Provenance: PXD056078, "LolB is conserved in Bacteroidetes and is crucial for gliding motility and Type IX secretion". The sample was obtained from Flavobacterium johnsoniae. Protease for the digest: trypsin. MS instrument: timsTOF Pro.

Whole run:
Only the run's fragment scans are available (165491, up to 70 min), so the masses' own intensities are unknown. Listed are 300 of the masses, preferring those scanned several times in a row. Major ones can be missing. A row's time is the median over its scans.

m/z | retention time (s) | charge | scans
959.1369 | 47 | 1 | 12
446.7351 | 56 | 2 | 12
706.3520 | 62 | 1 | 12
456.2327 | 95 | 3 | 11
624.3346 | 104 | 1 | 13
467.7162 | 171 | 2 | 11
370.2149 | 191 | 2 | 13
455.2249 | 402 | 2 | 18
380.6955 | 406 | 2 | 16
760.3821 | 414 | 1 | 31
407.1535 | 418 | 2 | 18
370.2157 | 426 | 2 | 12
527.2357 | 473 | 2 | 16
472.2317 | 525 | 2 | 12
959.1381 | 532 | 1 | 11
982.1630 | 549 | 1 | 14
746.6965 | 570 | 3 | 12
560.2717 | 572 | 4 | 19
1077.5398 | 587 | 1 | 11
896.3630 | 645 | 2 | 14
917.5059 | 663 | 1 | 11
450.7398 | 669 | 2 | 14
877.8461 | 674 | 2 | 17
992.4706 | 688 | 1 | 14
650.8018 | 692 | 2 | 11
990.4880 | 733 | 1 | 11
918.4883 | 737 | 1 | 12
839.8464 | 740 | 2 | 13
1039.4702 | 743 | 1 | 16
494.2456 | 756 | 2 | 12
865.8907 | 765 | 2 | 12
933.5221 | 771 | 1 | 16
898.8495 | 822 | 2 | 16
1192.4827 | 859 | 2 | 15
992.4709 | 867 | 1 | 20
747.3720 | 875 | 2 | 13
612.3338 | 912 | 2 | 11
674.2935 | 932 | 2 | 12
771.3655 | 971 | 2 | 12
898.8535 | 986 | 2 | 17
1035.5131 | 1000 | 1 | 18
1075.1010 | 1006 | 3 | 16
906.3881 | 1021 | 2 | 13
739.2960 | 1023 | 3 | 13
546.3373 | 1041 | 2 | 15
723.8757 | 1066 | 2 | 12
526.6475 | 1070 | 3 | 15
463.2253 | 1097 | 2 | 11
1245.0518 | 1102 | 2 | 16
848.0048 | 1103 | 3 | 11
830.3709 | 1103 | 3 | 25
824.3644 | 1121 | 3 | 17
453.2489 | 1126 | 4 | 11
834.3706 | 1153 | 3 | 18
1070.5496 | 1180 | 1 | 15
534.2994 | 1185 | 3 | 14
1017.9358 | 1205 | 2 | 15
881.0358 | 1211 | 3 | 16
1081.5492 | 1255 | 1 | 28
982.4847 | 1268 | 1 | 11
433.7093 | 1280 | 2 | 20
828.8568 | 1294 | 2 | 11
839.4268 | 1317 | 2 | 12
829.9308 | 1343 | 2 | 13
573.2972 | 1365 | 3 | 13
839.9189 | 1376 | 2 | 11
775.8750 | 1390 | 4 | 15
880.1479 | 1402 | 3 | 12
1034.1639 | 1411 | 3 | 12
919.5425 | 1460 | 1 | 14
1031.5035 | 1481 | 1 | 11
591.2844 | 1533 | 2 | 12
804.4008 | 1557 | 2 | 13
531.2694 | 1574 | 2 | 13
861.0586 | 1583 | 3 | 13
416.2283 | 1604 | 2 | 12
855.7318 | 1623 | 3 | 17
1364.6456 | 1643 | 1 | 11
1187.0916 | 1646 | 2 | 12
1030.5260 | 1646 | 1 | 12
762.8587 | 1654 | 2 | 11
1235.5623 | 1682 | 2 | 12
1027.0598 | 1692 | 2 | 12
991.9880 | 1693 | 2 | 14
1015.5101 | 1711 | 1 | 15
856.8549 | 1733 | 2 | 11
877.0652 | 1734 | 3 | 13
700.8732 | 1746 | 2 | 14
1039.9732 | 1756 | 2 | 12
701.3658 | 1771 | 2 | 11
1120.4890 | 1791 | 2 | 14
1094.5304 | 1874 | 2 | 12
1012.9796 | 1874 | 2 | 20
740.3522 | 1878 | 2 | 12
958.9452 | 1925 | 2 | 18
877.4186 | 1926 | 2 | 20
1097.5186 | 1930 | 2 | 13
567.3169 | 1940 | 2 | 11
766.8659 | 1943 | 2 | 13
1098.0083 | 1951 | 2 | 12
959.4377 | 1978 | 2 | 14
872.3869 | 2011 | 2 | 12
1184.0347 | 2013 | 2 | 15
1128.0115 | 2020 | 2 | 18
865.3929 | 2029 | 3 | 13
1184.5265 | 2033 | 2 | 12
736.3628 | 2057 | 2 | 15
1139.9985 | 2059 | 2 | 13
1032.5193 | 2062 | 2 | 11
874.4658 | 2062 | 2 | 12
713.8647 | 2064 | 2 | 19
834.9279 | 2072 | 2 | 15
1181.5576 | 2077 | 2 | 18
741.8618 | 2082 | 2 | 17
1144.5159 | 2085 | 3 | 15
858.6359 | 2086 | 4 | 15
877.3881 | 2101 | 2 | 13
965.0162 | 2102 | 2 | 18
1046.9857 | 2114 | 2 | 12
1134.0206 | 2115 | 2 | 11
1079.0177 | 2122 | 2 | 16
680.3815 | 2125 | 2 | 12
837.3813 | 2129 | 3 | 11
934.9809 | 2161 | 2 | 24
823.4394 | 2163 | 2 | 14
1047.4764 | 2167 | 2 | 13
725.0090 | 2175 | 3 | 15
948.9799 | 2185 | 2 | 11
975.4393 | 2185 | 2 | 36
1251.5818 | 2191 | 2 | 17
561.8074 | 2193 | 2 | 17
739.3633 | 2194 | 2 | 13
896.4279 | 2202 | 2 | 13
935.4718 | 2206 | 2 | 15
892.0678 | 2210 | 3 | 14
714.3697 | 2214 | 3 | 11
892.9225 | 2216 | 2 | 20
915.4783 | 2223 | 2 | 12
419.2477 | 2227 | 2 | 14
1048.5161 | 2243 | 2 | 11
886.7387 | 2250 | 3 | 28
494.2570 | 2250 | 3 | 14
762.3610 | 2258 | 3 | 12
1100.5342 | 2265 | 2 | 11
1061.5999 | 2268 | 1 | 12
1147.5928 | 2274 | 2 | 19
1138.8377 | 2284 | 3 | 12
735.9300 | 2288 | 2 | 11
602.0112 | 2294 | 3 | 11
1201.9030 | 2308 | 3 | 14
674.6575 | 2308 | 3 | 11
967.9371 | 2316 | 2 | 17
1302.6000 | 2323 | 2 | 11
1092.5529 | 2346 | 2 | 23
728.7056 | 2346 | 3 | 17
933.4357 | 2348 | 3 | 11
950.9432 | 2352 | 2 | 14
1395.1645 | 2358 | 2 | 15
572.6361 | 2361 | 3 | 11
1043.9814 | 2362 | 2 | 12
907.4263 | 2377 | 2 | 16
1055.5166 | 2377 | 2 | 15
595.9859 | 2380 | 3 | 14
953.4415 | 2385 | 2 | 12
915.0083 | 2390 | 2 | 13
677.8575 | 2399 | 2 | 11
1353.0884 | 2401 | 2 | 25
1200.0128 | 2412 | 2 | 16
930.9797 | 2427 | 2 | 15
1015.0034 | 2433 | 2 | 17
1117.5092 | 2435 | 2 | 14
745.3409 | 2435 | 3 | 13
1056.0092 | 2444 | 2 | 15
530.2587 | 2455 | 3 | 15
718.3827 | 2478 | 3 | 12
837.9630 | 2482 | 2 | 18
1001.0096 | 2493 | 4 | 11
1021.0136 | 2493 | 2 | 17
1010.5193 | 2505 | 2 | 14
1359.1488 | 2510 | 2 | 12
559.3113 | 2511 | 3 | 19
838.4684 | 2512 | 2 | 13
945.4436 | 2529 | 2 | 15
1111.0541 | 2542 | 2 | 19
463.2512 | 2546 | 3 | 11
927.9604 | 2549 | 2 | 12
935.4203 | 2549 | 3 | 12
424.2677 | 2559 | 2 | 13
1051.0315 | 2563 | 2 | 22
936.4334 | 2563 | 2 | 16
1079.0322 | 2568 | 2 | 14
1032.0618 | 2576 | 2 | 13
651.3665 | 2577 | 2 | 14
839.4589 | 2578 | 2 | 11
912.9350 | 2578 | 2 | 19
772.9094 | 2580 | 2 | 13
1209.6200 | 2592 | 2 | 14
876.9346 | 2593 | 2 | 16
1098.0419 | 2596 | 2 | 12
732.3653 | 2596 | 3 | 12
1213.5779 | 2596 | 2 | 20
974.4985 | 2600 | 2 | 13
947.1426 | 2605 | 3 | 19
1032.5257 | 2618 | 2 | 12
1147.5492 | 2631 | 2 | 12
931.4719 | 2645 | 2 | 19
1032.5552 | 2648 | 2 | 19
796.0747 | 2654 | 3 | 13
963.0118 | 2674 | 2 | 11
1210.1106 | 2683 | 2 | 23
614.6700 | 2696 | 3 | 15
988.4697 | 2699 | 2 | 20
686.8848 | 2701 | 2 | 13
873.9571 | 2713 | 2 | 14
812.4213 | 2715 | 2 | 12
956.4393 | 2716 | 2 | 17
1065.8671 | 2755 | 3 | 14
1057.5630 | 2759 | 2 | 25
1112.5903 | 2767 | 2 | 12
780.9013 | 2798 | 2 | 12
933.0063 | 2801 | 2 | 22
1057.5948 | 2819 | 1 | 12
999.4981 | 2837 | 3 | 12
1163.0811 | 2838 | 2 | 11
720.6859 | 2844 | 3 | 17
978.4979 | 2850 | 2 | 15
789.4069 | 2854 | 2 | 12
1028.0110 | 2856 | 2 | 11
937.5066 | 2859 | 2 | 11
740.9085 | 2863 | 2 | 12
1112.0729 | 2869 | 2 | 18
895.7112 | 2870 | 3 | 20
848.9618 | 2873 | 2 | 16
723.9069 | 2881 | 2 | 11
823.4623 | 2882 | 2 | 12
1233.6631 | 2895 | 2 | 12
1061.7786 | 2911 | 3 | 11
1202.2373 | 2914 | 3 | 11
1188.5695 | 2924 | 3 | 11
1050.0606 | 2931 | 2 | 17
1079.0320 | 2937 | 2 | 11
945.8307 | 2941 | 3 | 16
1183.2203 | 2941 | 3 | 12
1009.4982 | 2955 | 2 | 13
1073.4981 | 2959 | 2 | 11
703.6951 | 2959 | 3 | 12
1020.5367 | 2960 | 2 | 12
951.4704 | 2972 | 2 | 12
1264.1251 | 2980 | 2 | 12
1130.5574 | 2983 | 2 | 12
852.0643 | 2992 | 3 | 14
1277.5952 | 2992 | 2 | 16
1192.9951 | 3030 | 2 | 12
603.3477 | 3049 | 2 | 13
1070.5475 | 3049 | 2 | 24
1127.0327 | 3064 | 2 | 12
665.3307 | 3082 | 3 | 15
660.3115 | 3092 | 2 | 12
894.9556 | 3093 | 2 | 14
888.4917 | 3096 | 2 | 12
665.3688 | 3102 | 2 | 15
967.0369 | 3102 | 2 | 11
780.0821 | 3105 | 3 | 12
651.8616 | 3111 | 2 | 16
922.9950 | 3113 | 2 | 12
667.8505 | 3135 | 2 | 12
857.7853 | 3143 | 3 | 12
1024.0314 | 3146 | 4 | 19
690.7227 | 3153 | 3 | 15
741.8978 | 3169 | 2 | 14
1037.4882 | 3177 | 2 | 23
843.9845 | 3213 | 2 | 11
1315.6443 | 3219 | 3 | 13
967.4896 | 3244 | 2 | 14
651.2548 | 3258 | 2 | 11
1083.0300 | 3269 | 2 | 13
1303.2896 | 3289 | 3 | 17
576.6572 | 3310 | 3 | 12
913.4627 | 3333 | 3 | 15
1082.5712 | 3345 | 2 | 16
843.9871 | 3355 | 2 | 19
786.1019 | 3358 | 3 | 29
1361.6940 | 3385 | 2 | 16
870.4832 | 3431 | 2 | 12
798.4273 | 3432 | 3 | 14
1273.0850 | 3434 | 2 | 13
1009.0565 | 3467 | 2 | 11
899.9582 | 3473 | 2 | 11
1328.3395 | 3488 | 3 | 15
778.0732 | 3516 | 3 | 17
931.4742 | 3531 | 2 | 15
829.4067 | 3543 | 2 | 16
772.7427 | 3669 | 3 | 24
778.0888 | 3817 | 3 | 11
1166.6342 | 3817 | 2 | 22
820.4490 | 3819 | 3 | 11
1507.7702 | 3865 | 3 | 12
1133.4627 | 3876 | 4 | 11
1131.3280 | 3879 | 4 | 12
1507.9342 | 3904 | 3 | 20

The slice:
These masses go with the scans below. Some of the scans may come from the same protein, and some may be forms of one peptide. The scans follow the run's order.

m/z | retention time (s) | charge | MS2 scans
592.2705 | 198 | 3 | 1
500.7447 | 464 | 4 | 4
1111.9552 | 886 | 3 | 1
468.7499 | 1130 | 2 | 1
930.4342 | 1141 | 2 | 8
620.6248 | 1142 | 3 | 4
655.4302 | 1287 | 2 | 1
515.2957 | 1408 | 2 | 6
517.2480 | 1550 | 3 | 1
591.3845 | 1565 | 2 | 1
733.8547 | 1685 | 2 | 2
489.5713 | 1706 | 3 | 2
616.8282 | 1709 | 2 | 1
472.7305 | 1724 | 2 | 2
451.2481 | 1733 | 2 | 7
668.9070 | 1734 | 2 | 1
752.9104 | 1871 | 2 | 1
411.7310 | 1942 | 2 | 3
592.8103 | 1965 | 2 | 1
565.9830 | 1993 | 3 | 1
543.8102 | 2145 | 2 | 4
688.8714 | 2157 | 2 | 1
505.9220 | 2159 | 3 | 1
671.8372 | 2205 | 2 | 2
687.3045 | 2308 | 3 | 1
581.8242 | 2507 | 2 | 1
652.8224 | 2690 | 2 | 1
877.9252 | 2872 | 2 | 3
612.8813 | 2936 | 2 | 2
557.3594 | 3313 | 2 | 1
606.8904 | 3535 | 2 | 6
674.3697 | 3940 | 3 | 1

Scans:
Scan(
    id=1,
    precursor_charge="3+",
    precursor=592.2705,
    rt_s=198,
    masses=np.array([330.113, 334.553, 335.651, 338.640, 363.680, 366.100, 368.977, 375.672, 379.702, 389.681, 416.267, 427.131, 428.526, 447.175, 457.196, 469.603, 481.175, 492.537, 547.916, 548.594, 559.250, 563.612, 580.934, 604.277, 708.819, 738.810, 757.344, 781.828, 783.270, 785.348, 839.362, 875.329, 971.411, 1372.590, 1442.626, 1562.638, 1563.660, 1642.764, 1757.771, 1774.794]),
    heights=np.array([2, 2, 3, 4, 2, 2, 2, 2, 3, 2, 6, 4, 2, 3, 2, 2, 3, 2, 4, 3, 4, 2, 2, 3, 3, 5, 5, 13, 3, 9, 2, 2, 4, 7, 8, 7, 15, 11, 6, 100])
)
Identified fragments:
y7	785.348
y9	971.411
y14	1562.638
y14++	781.828
y15+++	559.250
b13	1442.626
b14++	757.344
precursor	1774.794
Peptide call: VISHETHGEDEHAAKD
Certainty: likely

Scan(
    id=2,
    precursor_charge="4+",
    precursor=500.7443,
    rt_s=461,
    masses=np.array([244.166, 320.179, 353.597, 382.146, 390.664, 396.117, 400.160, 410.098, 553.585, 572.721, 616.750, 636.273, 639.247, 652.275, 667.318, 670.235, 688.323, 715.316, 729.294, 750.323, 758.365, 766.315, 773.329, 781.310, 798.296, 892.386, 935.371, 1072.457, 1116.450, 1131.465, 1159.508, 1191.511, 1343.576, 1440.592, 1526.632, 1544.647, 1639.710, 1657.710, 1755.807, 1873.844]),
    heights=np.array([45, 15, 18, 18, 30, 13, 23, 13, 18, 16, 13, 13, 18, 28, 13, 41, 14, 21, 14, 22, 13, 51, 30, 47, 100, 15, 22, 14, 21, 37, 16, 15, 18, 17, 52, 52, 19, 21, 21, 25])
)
Identified fragments:
y2	244.166
y12++	667.318
Peptide call: VISHETHGEDEHAAKDPK
Certainty: toss-up

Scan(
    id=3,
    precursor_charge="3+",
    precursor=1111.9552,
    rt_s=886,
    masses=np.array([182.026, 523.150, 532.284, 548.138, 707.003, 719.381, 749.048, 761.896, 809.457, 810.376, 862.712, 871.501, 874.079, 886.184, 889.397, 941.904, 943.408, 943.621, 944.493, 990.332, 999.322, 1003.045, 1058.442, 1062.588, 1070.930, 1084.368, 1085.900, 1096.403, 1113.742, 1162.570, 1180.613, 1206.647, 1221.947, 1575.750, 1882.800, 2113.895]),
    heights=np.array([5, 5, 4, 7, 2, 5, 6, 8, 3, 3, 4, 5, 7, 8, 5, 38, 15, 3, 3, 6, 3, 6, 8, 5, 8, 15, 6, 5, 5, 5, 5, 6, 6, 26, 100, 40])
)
Identified fragments: -
Peptide call: none found

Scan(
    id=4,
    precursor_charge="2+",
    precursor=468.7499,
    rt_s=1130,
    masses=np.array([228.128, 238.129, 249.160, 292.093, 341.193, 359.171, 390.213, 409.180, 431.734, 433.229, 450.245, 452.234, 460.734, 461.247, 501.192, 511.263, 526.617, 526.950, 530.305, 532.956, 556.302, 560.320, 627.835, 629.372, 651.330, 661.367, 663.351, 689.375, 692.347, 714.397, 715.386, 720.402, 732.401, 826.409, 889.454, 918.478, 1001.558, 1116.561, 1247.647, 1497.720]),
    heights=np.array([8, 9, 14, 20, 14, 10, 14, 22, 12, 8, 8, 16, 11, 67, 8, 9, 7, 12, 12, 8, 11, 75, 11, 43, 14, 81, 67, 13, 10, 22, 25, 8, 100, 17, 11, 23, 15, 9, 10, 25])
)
Identified fragments:
y3	390.213
y4	461.247
y5	560.320
y6	661.367
y7	732.401
y7-H2O	714.397
y7-NH3	715.386
y8-NH3++	431.734
b4-H2O	359.171
Peptide call: GFATVANTR
Certainty: very likely

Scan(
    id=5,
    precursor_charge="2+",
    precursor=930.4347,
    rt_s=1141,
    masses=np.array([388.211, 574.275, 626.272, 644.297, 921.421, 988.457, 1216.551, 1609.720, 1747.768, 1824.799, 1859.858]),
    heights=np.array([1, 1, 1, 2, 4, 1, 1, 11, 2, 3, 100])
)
Identified fragments:
y14	1609.720
b3	388.211
b5	574.275
b11	1216.551
precursor-H2O++	921.421
precursor	1859.858
Peptide call: LHHGEEVAEVDGNYYK
Certainty: very likely

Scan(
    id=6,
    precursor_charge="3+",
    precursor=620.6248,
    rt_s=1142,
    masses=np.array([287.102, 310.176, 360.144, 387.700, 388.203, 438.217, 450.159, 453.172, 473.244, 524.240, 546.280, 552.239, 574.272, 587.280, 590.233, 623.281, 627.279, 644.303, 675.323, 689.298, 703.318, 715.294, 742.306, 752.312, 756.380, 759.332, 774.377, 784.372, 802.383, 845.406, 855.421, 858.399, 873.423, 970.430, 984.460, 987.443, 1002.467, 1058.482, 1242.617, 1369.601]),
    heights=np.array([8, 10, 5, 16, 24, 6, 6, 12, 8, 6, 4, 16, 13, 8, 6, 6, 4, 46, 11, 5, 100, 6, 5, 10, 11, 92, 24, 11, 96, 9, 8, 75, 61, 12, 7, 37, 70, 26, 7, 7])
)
Identified fragments:
y2	310.176
y3	473.244
y4	587.280
y5	644.303
y6	759.332
y7	858.399
y8	987.443
y9	1058.482
b3	388.203
b5	574.272
b6	703.318
b7	802.383
b8	873.423
b9	1002.467
y5-NH3	627.279
y6-NH3	742.306
y8-NH3	970.430
b7-H2O	784.372
b8-H2O	855.421
b9-H2O	984.460
b13-H2O	1369.601
a5	546.280
a6	675.323
internal DGNY	450.159
internal HGEE	453.172
Peptide call: LHHGEEVAEVDGNYYK
Certainty: near certain

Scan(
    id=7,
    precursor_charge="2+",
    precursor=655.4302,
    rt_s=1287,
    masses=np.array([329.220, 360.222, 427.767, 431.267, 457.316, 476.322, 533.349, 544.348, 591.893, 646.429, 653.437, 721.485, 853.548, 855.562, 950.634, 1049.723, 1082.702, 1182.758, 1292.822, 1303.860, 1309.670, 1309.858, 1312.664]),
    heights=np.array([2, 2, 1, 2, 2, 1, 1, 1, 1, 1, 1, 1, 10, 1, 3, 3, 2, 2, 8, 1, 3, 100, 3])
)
Identified fragments:
y3	360.222
y4	431.267
y5	544.348
y8	853.548
y10	1082.702
b3	329.220
b4	457.316
b6	653.437
b9	950.634
b10	1049.723
y10-NH3++	533.349
precursor-H2O++	646.429
precursor	1309.858
Peptide call: KVTKPVLLAVNK
Certainty: near certain

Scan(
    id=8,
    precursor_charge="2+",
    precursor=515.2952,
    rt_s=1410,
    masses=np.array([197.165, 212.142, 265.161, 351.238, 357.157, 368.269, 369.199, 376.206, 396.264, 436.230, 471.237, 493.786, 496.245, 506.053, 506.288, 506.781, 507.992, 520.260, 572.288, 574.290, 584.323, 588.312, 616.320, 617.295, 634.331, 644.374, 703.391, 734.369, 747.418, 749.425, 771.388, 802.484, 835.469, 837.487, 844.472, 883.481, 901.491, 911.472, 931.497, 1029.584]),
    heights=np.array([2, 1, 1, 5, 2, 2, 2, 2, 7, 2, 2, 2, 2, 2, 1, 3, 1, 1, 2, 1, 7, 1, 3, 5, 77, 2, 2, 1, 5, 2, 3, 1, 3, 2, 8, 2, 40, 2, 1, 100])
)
Identified fragments:
y4	436.230
y6	634.331
y7	747.418
y8	844.472
y9	901.491
b4	396.264
y5-NH3	520.260
y6-H2O	616.320
y9-H2O	883.481
a4	368.269
precursor-H2O++	506.288
precursor-NH3++	506.781
precursor	1029.584
Peptide call: KGPIPTGFGR
Certainty: near certain

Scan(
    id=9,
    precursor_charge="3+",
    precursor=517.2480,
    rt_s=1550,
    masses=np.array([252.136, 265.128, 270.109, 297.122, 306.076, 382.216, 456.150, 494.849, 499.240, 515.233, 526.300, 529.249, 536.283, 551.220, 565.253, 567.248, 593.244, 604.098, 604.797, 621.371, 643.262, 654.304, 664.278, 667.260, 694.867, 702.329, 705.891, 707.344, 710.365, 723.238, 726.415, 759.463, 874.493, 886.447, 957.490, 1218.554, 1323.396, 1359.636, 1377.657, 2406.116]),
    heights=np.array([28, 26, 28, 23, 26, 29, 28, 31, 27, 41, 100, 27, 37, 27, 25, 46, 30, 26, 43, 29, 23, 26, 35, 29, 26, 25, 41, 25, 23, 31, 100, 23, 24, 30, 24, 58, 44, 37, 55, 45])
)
Identified fragments: -
Peptide call: no peptide assigned

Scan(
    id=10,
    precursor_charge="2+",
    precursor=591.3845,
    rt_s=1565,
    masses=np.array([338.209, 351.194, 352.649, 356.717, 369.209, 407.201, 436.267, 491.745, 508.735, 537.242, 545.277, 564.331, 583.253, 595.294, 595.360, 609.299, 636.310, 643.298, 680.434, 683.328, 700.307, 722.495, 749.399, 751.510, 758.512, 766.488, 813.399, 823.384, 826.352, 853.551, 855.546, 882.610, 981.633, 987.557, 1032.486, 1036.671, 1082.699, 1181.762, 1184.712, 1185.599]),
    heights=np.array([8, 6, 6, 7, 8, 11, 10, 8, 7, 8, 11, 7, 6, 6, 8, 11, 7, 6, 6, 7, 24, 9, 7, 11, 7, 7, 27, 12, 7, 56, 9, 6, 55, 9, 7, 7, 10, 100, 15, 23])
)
Identified fragments:
y8	853.551
y9	981.633
y10	1082.699
b7	751.510
precursor	1181.762
Peptide call: VTKPVLLAVNK
Certainty: very likely

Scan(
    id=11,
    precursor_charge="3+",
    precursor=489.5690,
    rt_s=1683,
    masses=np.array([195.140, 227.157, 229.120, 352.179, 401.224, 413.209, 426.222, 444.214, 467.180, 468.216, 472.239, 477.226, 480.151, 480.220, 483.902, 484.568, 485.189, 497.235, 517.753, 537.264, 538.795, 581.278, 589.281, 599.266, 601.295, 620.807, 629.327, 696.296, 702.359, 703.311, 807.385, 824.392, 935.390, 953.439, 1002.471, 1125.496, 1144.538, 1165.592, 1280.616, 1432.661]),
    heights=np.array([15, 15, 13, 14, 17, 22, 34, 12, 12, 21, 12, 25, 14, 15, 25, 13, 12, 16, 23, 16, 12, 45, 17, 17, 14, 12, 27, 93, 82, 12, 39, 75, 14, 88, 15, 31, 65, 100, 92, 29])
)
Identified fragments:
y4	480.220
y5	581.278
y6	696.296
y7	824.392
y8	953.439
y8++	477.226
y10	1165.592
y11	1280.616
y8-H2O++	468.216
y9-H2O++	517.753
precursor-NH3+++	483.902
internal DL	229.120
internal VEKD	472.239
Peptide call: WDLVEKDTMSSR
Certainty: near certain

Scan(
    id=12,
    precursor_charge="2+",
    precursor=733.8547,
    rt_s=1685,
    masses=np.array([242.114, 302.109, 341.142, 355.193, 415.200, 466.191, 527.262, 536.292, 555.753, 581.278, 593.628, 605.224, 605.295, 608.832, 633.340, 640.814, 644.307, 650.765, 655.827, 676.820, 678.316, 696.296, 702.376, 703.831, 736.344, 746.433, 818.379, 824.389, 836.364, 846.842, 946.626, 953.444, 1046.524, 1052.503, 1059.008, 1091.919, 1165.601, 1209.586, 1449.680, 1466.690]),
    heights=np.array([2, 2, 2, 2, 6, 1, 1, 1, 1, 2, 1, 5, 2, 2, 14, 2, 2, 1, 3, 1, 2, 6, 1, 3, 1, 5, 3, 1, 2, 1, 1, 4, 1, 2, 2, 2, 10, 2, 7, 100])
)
Same neutral mass as scan 11, at another charge and at about the same time. The peaks in common include that scan's y5, y6, y7, y8 and y10.
Identified fragments:
y5	581.278
y6	696.296
y7	824.389
y8	953.444
y9	1052.503
y10	1165.601
y11++	640.814
b2	302.109
b3	415.200
Peptide call: WDLVEKDTMSSR
Certainty: near certain

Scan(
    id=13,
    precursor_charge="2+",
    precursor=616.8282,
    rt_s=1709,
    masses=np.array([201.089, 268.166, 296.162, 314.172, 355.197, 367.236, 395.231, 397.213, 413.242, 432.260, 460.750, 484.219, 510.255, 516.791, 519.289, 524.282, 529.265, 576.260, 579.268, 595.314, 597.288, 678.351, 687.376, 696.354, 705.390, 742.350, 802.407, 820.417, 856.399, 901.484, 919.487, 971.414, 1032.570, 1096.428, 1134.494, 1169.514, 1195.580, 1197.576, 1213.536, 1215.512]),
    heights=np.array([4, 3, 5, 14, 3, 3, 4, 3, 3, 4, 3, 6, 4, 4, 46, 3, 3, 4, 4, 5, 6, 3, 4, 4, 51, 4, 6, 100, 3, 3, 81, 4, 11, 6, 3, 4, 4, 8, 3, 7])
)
Identified fragments:
y4	432.260
y5	519.289
y7	705.390
y8	820.417
y9	919.487
y10	1032.570
y10++	516.791
b2	201.089
b3	314.172
b4	413.242
y7-H2O	687.376
y8-H2O	802.407
y9-H2O	901.484
b3-H2O	296.162
b4-H2O	395.231
b5-H2O	510.255
b6-H2O	597.288
b7-H2O	696.354
Peptide call: EAIVDSVSGVTR
Certainty: near certain

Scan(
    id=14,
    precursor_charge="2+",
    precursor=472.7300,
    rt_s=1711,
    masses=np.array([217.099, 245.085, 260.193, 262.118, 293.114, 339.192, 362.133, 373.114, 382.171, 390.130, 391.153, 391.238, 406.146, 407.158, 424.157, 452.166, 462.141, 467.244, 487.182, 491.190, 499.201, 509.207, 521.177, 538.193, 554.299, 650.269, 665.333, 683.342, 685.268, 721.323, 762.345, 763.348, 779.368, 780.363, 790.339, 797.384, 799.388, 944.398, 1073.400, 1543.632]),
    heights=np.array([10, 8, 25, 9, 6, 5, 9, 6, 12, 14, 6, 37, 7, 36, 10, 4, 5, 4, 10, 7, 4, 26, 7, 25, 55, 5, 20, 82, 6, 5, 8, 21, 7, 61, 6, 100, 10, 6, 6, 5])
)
Identified fragments:
y2	260.193
y3	391.238
y4	554.299
y5	683.342
y6	797.384
b2	262.118
b5	685.268
y5-H2O	665.333
y6-H2O	779.368
y6-NH3	780.363
internal EY	293.114
internal NEY	407.158
internal NEYM	538.193
Peptide call: FNEYMLK
Certainty: near certain

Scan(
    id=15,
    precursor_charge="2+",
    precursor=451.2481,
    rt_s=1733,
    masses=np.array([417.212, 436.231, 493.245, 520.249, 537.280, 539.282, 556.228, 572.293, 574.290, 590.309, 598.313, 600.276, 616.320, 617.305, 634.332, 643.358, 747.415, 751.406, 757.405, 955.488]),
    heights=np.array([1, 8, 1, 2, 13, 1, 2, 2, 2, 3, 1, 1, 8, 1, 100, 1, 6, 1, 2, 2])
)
Relative to scan 8, the neutral mass is about 128.09 Da lighter. The peaks in common include scan 8's y4, y6 and y7.
Identified fragments:
y4	436.231
y5	537.280
y6	634.332
y7	747.415
y5-NH3	520.249
y6-H2O	616.320
y6-NH3	617.305
Peptide call: GPIPTGFGR
Certainty: near certain

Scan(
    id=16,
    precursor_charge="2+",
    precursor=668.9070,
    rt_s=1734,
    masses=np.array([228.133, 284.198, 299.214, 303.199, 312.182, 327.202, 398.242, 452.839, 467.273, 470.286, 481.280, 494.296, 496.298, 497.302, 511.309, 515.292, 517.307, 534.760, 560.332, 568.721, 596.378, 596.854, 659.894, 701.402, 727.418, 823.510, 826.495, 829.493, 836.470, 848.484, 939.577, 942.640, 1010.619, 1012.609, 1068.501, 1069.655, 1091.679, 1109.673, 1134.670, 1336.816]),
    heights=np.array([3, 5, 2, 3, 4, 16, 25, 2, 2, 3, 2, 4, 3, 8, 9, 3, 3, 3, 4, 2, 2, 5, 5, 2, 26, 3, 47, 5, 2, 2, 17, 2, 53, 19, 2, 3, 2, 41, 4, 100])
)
Identified fragments:
y3	303.199
y7	727.418
y8	826.495
y9	939.577
y9++	470.286
y10	1010.619
y11	1109.673
b2	228.133
b3	327.202
b4	398.242
b8	823.510
y10-NH3++	497.302
b5-NH3	494.296
precursor-H2O++	659.894
internal IVA	284.198
internal RPNV	467.273
Peptide call: NIVAIVGRPNVGK
Certainty: near certain

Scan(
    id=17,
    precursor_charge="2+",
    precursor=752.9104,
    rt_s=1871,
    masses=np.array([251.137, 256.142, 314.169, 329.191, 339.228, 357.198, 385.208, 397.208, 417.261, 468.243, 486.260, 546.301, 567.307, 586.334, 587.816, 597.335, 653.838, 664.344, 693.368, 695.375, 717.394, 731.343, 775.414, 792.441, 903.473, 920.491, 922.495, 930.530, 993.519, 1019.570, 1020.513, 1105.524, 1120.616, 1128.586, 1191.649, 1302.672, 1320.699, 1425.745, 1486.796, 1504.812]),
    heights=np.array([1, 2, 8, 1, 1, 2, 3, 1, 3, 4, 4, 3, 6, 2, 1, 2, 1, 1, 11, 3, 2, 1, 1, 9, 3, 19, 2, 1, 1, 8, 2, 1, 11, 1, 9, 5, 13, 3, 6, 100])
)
Identified fragments:
y3	417.261
y4	546.301
y5	693.368
y6	792.441
y7	920.491
y8	1019.570
y9	1120.616
y10	1191.649
y11	1320.699
y12++	717.394
b3	314.169
b4	385.208
b5	486.260
y6-NH3	775.414
y7-NH3	903.473
y10-NH3++	587.816
y11-H2O	1302.672
b5-H2O	468.243
b6-H2O	567.307
b7-H2O	695.375
precursor	1504.812
Peptide call: ALEATVQVFENRK
Certainty: near certain

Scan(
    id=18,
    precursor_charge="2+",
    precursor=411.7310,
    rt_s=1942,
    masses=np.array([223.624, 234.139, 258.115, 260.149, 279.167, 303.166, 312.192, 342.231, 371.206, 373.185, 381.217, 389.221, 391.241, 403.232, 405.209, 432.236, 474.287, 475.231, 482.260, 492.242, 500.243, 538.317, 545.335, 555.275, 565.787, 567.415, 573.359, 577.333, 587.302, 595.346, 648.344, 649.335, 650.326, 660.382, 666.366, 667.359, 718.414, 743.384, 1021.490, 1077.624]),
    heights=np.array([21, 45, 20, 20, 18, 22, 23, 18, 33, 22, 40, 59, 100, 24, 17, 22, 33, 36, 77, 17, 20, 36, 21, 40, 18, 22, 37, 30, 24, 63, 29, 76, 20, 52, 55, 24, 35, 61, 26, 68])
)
Identified fragments: -
Peptide call: unassigned

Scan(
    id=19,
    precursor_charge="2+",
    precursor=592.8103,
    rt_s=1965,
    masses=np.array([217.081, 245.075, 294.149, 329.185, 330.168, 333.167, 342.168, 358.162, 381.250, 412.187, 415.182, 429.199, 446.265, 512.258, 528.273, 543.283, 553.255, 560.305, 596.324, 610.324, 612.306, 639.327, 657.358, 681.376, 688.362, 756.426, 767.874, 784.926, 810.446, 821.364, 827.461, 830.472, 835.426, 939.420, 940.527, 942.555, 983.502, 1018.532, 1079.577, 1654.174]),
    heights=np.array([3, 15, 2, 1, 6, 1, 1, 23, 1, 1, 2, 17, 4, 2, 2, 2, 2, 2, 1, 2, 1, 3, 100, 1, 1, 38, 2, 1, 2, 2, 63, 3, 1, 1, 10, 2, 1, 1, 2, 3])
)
Identified fragments:
y4	446.265
y5	560.305
y6	657.358
y6++	329.185
y7	756.426
y8	827.461
b2	245.075
b3	358.162
b4	429.199
b5	528.273
y5-NH3	543.283
y8-NH3	810.446
b8-NH3	835.426
a2	217.081
a3	330.168
internal IAVP	381.250
Peptide call: DEIAVPNIGEK
Certainty: near certain

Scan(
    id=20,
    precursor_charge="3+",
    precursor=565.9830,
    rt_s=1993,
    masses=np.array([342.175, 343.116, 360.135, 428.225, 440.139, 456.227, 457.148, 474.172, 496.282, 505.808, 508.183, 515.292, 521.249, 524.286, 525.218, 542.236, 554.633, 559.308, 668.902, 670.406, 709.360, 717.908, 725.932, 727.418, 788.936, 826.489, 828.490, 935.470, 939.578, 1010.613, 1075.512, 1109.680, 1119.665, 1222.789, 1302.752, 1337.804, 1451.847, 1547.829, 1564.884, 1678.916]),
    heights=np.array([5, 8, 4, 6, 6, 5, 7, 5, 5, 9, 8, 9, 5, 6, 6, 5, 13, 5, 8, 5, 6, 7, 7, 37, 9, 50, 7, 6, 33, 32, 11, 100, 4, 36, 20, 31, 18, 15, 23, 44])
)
Against scan 16, this peptide measures about 359.13 Da heavier. Shared peaks include scan 16's y7, y8, y9, y10 and y11.
Identified fragments:
y6	670.406
y7	727.418
y8	826.489
y9	939.578
y10	1010.613
y10++	505.808
y11	1109.680
y13++	668.902
y14++	725.932
y15	1564.884
b3	360.135
b4	474.172
b4-NH3	457.148
internal NNI	342.175
Peptide call: MNNNIVAIVGRPNVGK
Certainty: near certain

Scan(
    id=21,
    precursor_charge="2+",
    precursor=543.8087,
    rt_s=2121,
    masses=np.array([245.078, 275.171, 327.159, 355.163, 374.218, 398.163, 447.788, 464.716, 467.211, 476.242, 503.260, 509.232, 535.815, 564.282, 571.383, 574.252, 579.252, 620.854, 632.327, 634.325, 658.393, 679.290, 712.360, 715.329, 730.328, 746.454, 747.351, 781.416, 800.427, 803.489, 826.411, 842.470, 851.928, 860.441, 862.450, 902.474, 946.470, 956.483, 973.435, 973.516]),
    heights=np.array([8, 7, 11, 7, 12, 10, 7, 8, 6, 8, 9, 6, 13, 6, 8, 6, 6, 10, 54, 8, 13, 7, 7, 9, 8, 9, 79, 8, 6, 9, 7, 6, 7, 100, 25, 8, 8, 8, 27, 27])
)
Identified fragments:
y2	275.171
y5	632.327
y6	747.351
y7	860.441
y8	973.516
y6-NH3	730.328
y8-NH3	956.483
internal DE	245.078
Peptide call: LLIDEIDQK
Certainty: near certain

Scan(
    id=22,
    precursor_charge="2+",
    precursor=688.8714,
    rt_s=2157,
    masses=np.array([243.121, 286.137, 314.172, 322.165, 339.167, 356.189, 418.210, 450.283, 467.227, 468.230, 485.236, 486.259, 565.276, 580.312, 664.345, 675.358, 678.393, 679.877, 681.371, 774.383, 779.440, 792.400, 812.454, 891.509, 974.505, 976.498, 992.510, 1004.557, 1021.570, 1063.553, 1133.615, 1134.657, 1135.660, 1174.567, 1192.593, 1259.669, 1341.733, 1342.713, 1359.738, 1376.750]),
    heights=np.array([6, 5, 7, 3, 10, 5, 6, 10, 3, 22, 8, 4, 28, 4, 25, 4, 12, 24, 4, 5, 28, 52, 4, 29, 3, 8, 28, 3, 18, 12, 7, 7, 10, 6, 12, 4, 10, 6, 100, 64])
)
Compared with scan 17, this peptide measures about 128.08 Da lighter. The peaks in common include scan 17's b3 and b5. Moved by the same mass: that scan's y5 to 565.276 (y4 here), y7 to 792.400 (y6 here), y10 to 1063.553 (y9 here).
Identified fragments:
y3	418.210
y4	565.276
y5	664.345
y6	792.400
y8	992.510
y9	1063.553
y10	1192.593
b3	314.172
b5	486.259
b8	812.454
y6-H2O	774.383
y8-H2O	974.505
y10-H2O	1174.567
Peptide call: ALEATVQVFENR
Certainty: very likely

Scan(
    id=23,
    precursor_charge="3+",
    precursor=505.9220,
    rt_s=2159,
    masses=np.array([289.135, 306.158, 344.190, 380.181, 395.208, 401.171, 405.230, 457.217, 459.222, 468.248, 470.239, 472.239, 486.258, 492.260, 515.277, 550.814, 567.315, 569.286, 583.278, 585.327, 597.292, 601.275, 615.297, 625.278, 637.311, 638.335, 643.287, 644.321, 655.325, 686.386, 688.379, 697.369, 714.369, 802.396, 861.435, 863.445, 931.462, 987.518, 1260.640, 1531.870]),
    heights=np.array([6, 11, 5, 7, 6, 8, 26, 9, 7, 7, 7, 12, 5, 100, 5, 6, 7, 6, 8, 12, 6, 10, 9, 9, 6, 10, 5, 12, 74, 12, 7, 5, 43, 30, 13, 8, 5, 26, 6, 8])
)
Identified fragments:
y2	306.158
y3	405.230
y4	492.260
y5	655.325
y6	802.396
b4	472.239
b5	585.327
b6	714.369
b7	861.435
y2-NH3	289.135
y5-H2O	637.311
y7-H2O++	457.217
b5-H2O	567.315
b10-NH3++	597.292
internal KEDL	486.258
Peptide call: VKEDLEFYSVMR
Certainty: near certain

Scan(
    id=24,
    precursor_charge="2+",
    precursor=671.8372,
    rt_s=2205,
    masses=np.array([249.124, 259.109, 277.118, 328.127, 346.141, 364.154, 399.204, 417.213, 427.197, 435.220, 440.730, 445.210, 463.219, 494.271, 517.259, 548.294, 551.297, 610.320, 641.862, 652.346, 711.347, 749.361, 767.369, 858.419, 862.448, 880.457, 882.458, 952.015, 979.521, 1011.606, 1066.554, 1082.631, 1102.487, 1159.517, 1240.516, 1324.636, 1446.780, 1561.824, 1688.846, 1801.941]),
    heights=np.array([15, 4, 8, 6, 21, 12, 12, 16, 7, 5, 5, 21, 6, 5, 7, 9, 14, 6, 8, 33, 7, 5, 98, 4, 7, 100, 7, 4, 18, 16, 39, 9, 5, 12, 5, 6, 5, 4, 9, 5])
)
Identified fragments:
y4	494.271
y5	551.297
y6	652.346
y7	767.369
y8	880.457
y8++	440.730
y9	979.521
y10	1066.554
b2	277.118
b3	364.154
b4	463.219
y7-H2O	749.361
y8-H2O	862.448
b2-H2O	259.109
b3-H2O	346.141
b4-H2O	445.210
a2	249.124
Peptide call: EFSVIDTGGYVR
Certainty: near certain

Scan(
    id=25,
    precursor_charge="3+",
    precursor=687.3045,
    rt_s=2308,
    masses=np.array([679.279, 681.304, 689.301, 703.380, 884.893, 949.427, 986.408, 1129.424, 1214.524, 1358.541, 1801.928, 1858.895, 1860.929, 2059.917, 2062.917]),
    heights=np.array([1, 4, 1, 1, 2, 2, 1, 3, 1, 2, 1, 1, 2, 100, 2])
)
Identified fragments: -
Peptide call: unknown

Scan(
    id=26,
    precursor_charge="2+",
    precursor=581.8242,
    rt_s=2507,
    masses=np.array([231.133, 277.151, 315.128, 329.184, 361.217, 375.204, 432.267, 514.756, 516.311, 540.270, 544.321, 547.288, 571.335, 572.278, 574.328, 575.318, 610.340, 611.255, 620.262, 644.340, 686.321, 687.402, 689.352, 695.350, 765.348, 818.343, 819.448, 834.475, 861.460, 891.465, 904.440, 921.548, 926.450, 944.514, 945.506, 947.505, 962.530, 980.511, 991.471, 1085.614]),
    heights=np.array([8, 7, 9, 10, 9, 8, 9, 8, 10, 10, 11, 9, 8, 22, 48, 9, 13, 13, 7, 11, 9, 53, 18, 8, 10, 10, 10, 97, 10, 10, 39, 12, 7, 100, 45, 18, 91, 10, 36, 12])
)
Identified fragments:
y5	574.328
y6	687.402
y7	834.475
y8	962.530
b3	329.184
y8-H2O	944.514
y8-NH3	945.506
b5-H2O	571.335
internal FLN	375.204
Peptide call: SLQFLNEALK
Certainty: very likely

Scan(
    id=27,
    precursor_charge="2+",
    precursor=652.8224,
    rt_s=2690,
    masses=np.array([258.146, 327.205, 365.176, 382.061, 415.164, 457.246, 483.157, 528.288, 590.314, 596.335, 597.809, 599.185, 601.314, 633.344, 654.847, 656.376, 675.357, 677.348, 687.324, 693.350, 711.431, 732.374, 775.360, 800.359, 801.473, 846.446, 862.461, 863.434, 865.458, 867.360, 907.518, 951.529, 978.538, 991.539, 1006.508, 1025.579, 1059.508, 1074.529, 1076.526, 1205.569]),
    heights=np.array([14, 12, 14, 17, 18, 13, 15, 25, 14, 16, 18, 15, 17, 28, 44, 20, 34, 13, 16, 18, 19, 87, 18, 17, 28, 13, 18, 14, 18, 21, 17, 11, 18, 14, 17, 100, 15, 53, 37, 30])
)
Identified fragments:
y3	457.246
y4	528.288
y5	675.357
y6	732.374
y9	1074.529
y10	1205.569
Peptide call: VMDNLGFAYFK
Certainty: near certain

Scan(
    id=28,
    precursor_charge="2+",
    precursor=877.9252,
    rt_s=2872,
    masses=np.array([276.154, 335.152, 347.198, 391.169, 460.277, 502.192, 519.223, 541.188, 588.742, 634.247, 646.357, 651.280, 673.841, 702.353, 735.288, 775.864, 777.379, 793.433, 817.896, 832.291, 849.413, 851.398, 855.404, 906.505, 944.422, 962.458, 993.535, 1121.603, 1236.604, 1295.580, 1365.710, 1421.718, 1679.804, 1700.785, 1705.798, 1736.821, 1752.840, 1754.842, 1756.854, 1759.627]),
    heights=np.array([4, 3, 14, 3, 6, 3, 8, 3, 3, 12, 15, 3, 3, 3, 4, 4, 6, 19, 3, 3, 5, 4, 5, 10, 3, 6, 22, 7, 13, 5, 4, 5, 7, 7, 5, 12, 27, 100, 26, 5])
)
Identified fragments:
y2	276.154
y3	347.198
y4	460.277
y5	646.357
y6	793.433
y7	906.505
y8	993.535
y9	1121.603
y10	1236.604
y12	1421.718
y13++	775.864
y14++	849.413
b4	391.169
b5	519.223
b6	634.247
b11	1295.580
y11-H2O++	673.841
y12-H2O++	702.353
y14-H2O	1679.804
b5-NH3	502.192
b9-H2O	944.422
precursor	1754.842
Peptide call: GFEGQDQSIFWLAEK
Certainty: near certain

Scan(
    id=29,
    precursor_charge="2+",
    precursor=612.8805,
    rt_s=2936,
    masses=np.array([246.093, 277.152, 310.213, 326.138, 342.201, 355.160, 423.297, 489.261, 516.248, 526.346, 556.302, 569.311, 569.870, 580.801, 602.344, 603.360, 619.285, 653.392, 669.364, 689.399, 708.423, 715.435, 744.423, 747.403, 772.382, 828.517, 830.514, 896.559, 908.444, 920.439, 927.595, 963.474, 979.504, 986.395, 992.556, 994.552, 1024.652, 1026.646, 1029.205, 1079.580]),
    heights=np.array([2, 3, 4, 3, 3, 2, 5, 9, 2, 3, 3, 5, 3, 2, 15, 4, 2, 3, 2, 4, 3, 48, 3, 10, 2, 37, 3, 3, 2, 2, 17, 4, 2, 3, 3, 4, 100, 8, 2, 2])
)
Identified fragments:
y5	489.261
y6	602.344
y7	715.435
y8	828.517
y9	927.595
y10	1024.652
internal LPV	310.213
internal LID	342.201
internal LPVI	423.297
Peptide call: SLPVILIDGGLK
Certainty: near certain

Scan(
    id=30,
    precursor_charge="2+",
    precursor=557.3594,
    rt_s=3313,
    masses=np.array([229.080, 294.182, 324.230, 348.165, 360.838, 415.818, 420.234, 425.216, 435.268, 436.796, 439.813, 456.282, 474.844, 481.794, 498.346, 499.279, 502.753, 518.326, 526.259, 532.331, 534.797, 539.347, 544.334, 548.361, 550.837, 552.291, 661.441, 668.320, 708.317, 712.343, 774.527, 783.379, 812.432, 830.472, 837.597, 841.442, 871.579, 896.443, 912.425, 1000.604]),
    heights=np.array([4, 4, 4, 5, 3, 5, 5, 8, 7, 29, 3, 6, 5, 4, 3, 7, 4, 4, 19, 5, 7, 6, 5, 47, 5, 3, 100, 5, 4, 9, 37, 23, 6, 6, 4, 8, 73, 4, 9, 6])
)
Identified fragments:
y3	435.268
y4	548.361
y5	661.441
y6	774.527
y7	871.579
y8	1000.604
internal PLI	324.230
Peptide call: LEPLIIFIR
Certainty: near certain

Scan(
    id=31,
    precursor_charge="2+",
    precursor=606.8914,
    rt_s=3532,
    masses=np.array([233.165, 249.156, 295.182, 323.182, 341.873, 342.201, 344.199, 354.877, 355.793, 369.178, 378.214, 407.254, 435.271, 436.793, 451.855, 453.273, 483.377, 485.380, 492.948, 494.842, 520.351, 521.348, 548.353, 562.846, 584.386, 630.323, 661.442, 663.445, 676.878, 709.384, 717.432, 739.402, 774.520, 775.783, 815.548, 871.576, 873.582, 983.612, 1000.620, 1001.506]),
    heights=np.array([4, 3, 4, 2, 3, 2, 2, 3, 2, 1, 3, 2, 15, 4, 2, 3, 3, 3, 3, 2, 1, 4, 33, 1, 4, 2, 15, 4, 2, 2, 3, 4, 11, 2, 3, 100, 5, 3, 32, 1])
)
Against scan 30, the neutral mass is about 99.06 Da heavier. Shared peaks include that scan's y3, y4, y5, y6, y7 and y8.
Identified fragments:
y3	435.271
y4	548.353
y5	661.442
y6	774.520
y7	871.576
y8	1000.620
b3	342.201
internal LEPL	453.273
Peptide call: VLEPLIIFIR
Certainty: near certain

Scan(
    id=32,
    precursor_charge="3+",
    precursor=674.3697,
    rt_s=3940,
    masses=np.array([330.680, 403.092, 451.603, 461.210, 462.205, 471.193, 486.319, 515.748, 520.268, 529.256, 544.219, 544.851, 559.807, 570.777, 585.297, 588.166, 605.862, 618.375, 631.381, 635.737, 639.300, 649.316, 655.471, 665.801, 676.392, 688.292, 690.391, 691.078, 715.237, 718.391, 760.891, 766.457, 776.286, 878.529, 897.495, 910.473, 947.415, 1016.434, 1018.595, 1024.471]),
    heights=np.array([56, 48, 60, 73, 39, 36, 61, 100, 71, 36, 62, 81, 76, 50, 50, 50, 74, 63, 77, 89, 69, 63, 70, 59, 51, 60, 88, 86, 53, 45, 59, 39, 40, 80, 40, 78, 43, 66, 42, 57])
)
Identified fragments:
y6	618.375
y8	878.529
Peptide call: ELMPFTDVPILFVSALTK
Certainty: toss-up

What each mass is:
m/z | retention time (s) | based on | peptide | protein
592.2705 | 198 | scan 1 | VISHETHGEDEHAAKD (uncertain) | atpB, if the peptide is right
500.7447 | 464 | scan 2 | VISHETHGEDEHAAKDPK (uncertain) | atpB, if the peptide is right
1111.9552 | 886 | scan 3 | unknown | -
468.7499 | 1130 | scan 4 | GFATVANTR | -
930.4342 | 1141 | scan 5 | LHHGEEVAEVDGNYYK | atpB
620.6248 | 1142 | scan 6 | LHHGEEVAEVDGNYYK | atpB
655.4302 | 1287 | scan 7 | KVTKPVLLAVNK | der
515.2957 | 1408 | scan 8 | KGPIPTGFGR | atpB
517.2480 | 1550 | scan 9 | unknown | -
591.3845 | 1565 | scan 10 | VTKPVLLAVNK | der
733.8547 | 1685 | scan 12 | WDLVEKDTMSSR | der
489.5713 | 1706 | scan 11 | WDLVEKDTMSSR | der
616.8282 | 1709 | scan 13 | EAIVDSVSGVTR | der
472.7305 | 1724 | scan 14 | FNEYMLK | der
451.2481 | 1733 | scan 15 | GPIPTGFGR | atpB
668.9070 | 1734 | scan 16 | NIVAIVGRPNVGK | der
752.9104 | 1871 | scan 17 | ALEATVQVFENRK | der
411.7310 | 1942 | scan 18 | unknown | -
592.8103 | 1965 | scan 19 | DEIAVPNIGEK | atpB
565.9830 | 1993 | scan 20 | MNNNIVAIVGRPNVGK | der
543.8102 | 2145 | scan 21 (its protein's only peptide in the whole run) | LLIDEIDQK | CD-NTase associated protein 4-like DNA endonuclease domain-containing protein (A5FKT7) (rests on one peptide)
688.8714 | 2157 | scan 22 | ALEATVQVFENR | der
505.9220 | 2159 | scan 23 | VKEDLEFYSVMR | der
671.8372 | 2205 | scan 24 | EFSVIDTGGYVR | der
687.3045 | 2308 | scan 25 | unknown | -
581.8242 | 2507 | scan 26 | SLQFLNEALK | histidine kinase (A5FAC3)
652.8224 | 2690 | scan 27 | VMDNLGFAYFK | histidine kinase (A5FAC3)
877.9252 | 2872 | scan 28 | GFEGQDQSIFWLAEK | der
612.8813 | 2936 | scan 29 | SLPVILIDGGLK | atpB
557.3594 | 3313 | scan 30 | LEPLIIFIR | atpB
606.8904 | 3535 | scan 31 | VLEPLIIFIR | atpB
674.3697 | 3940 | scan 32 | ELMPFTDVPILFVSALTK (uncertain) | der, if the peptide is right

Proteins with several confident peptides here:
- Scans 5, 6, 8, 15, 19, 29, 30 and 31: 7 peptides of ATP synthase subunit a (atpB, A5FL30). These scans cover residues 93-104, 111-126 and 186-216 of its 391 residues. Scans 1 and 2 may belong here too.
- Scans 7, 10, 11, 12, 13, 14, 16, 17, 20, 22, 23, 24 and 28: 12 peptides of GTPase Der (der, A5FIR0). These scans cover residues 1-16, 28-39, 52-63, 110-121, 241-252, 272-286, 298-309, 341-353 and 361-367 of its 437 residues. Scan 32 may belong here too.
- Scans 26 and 27: 2 peptides of histidine kinase (Fjoh_4845, A5FAC3). These scans cover residues 192-202 and 209-218 of its 568 residues.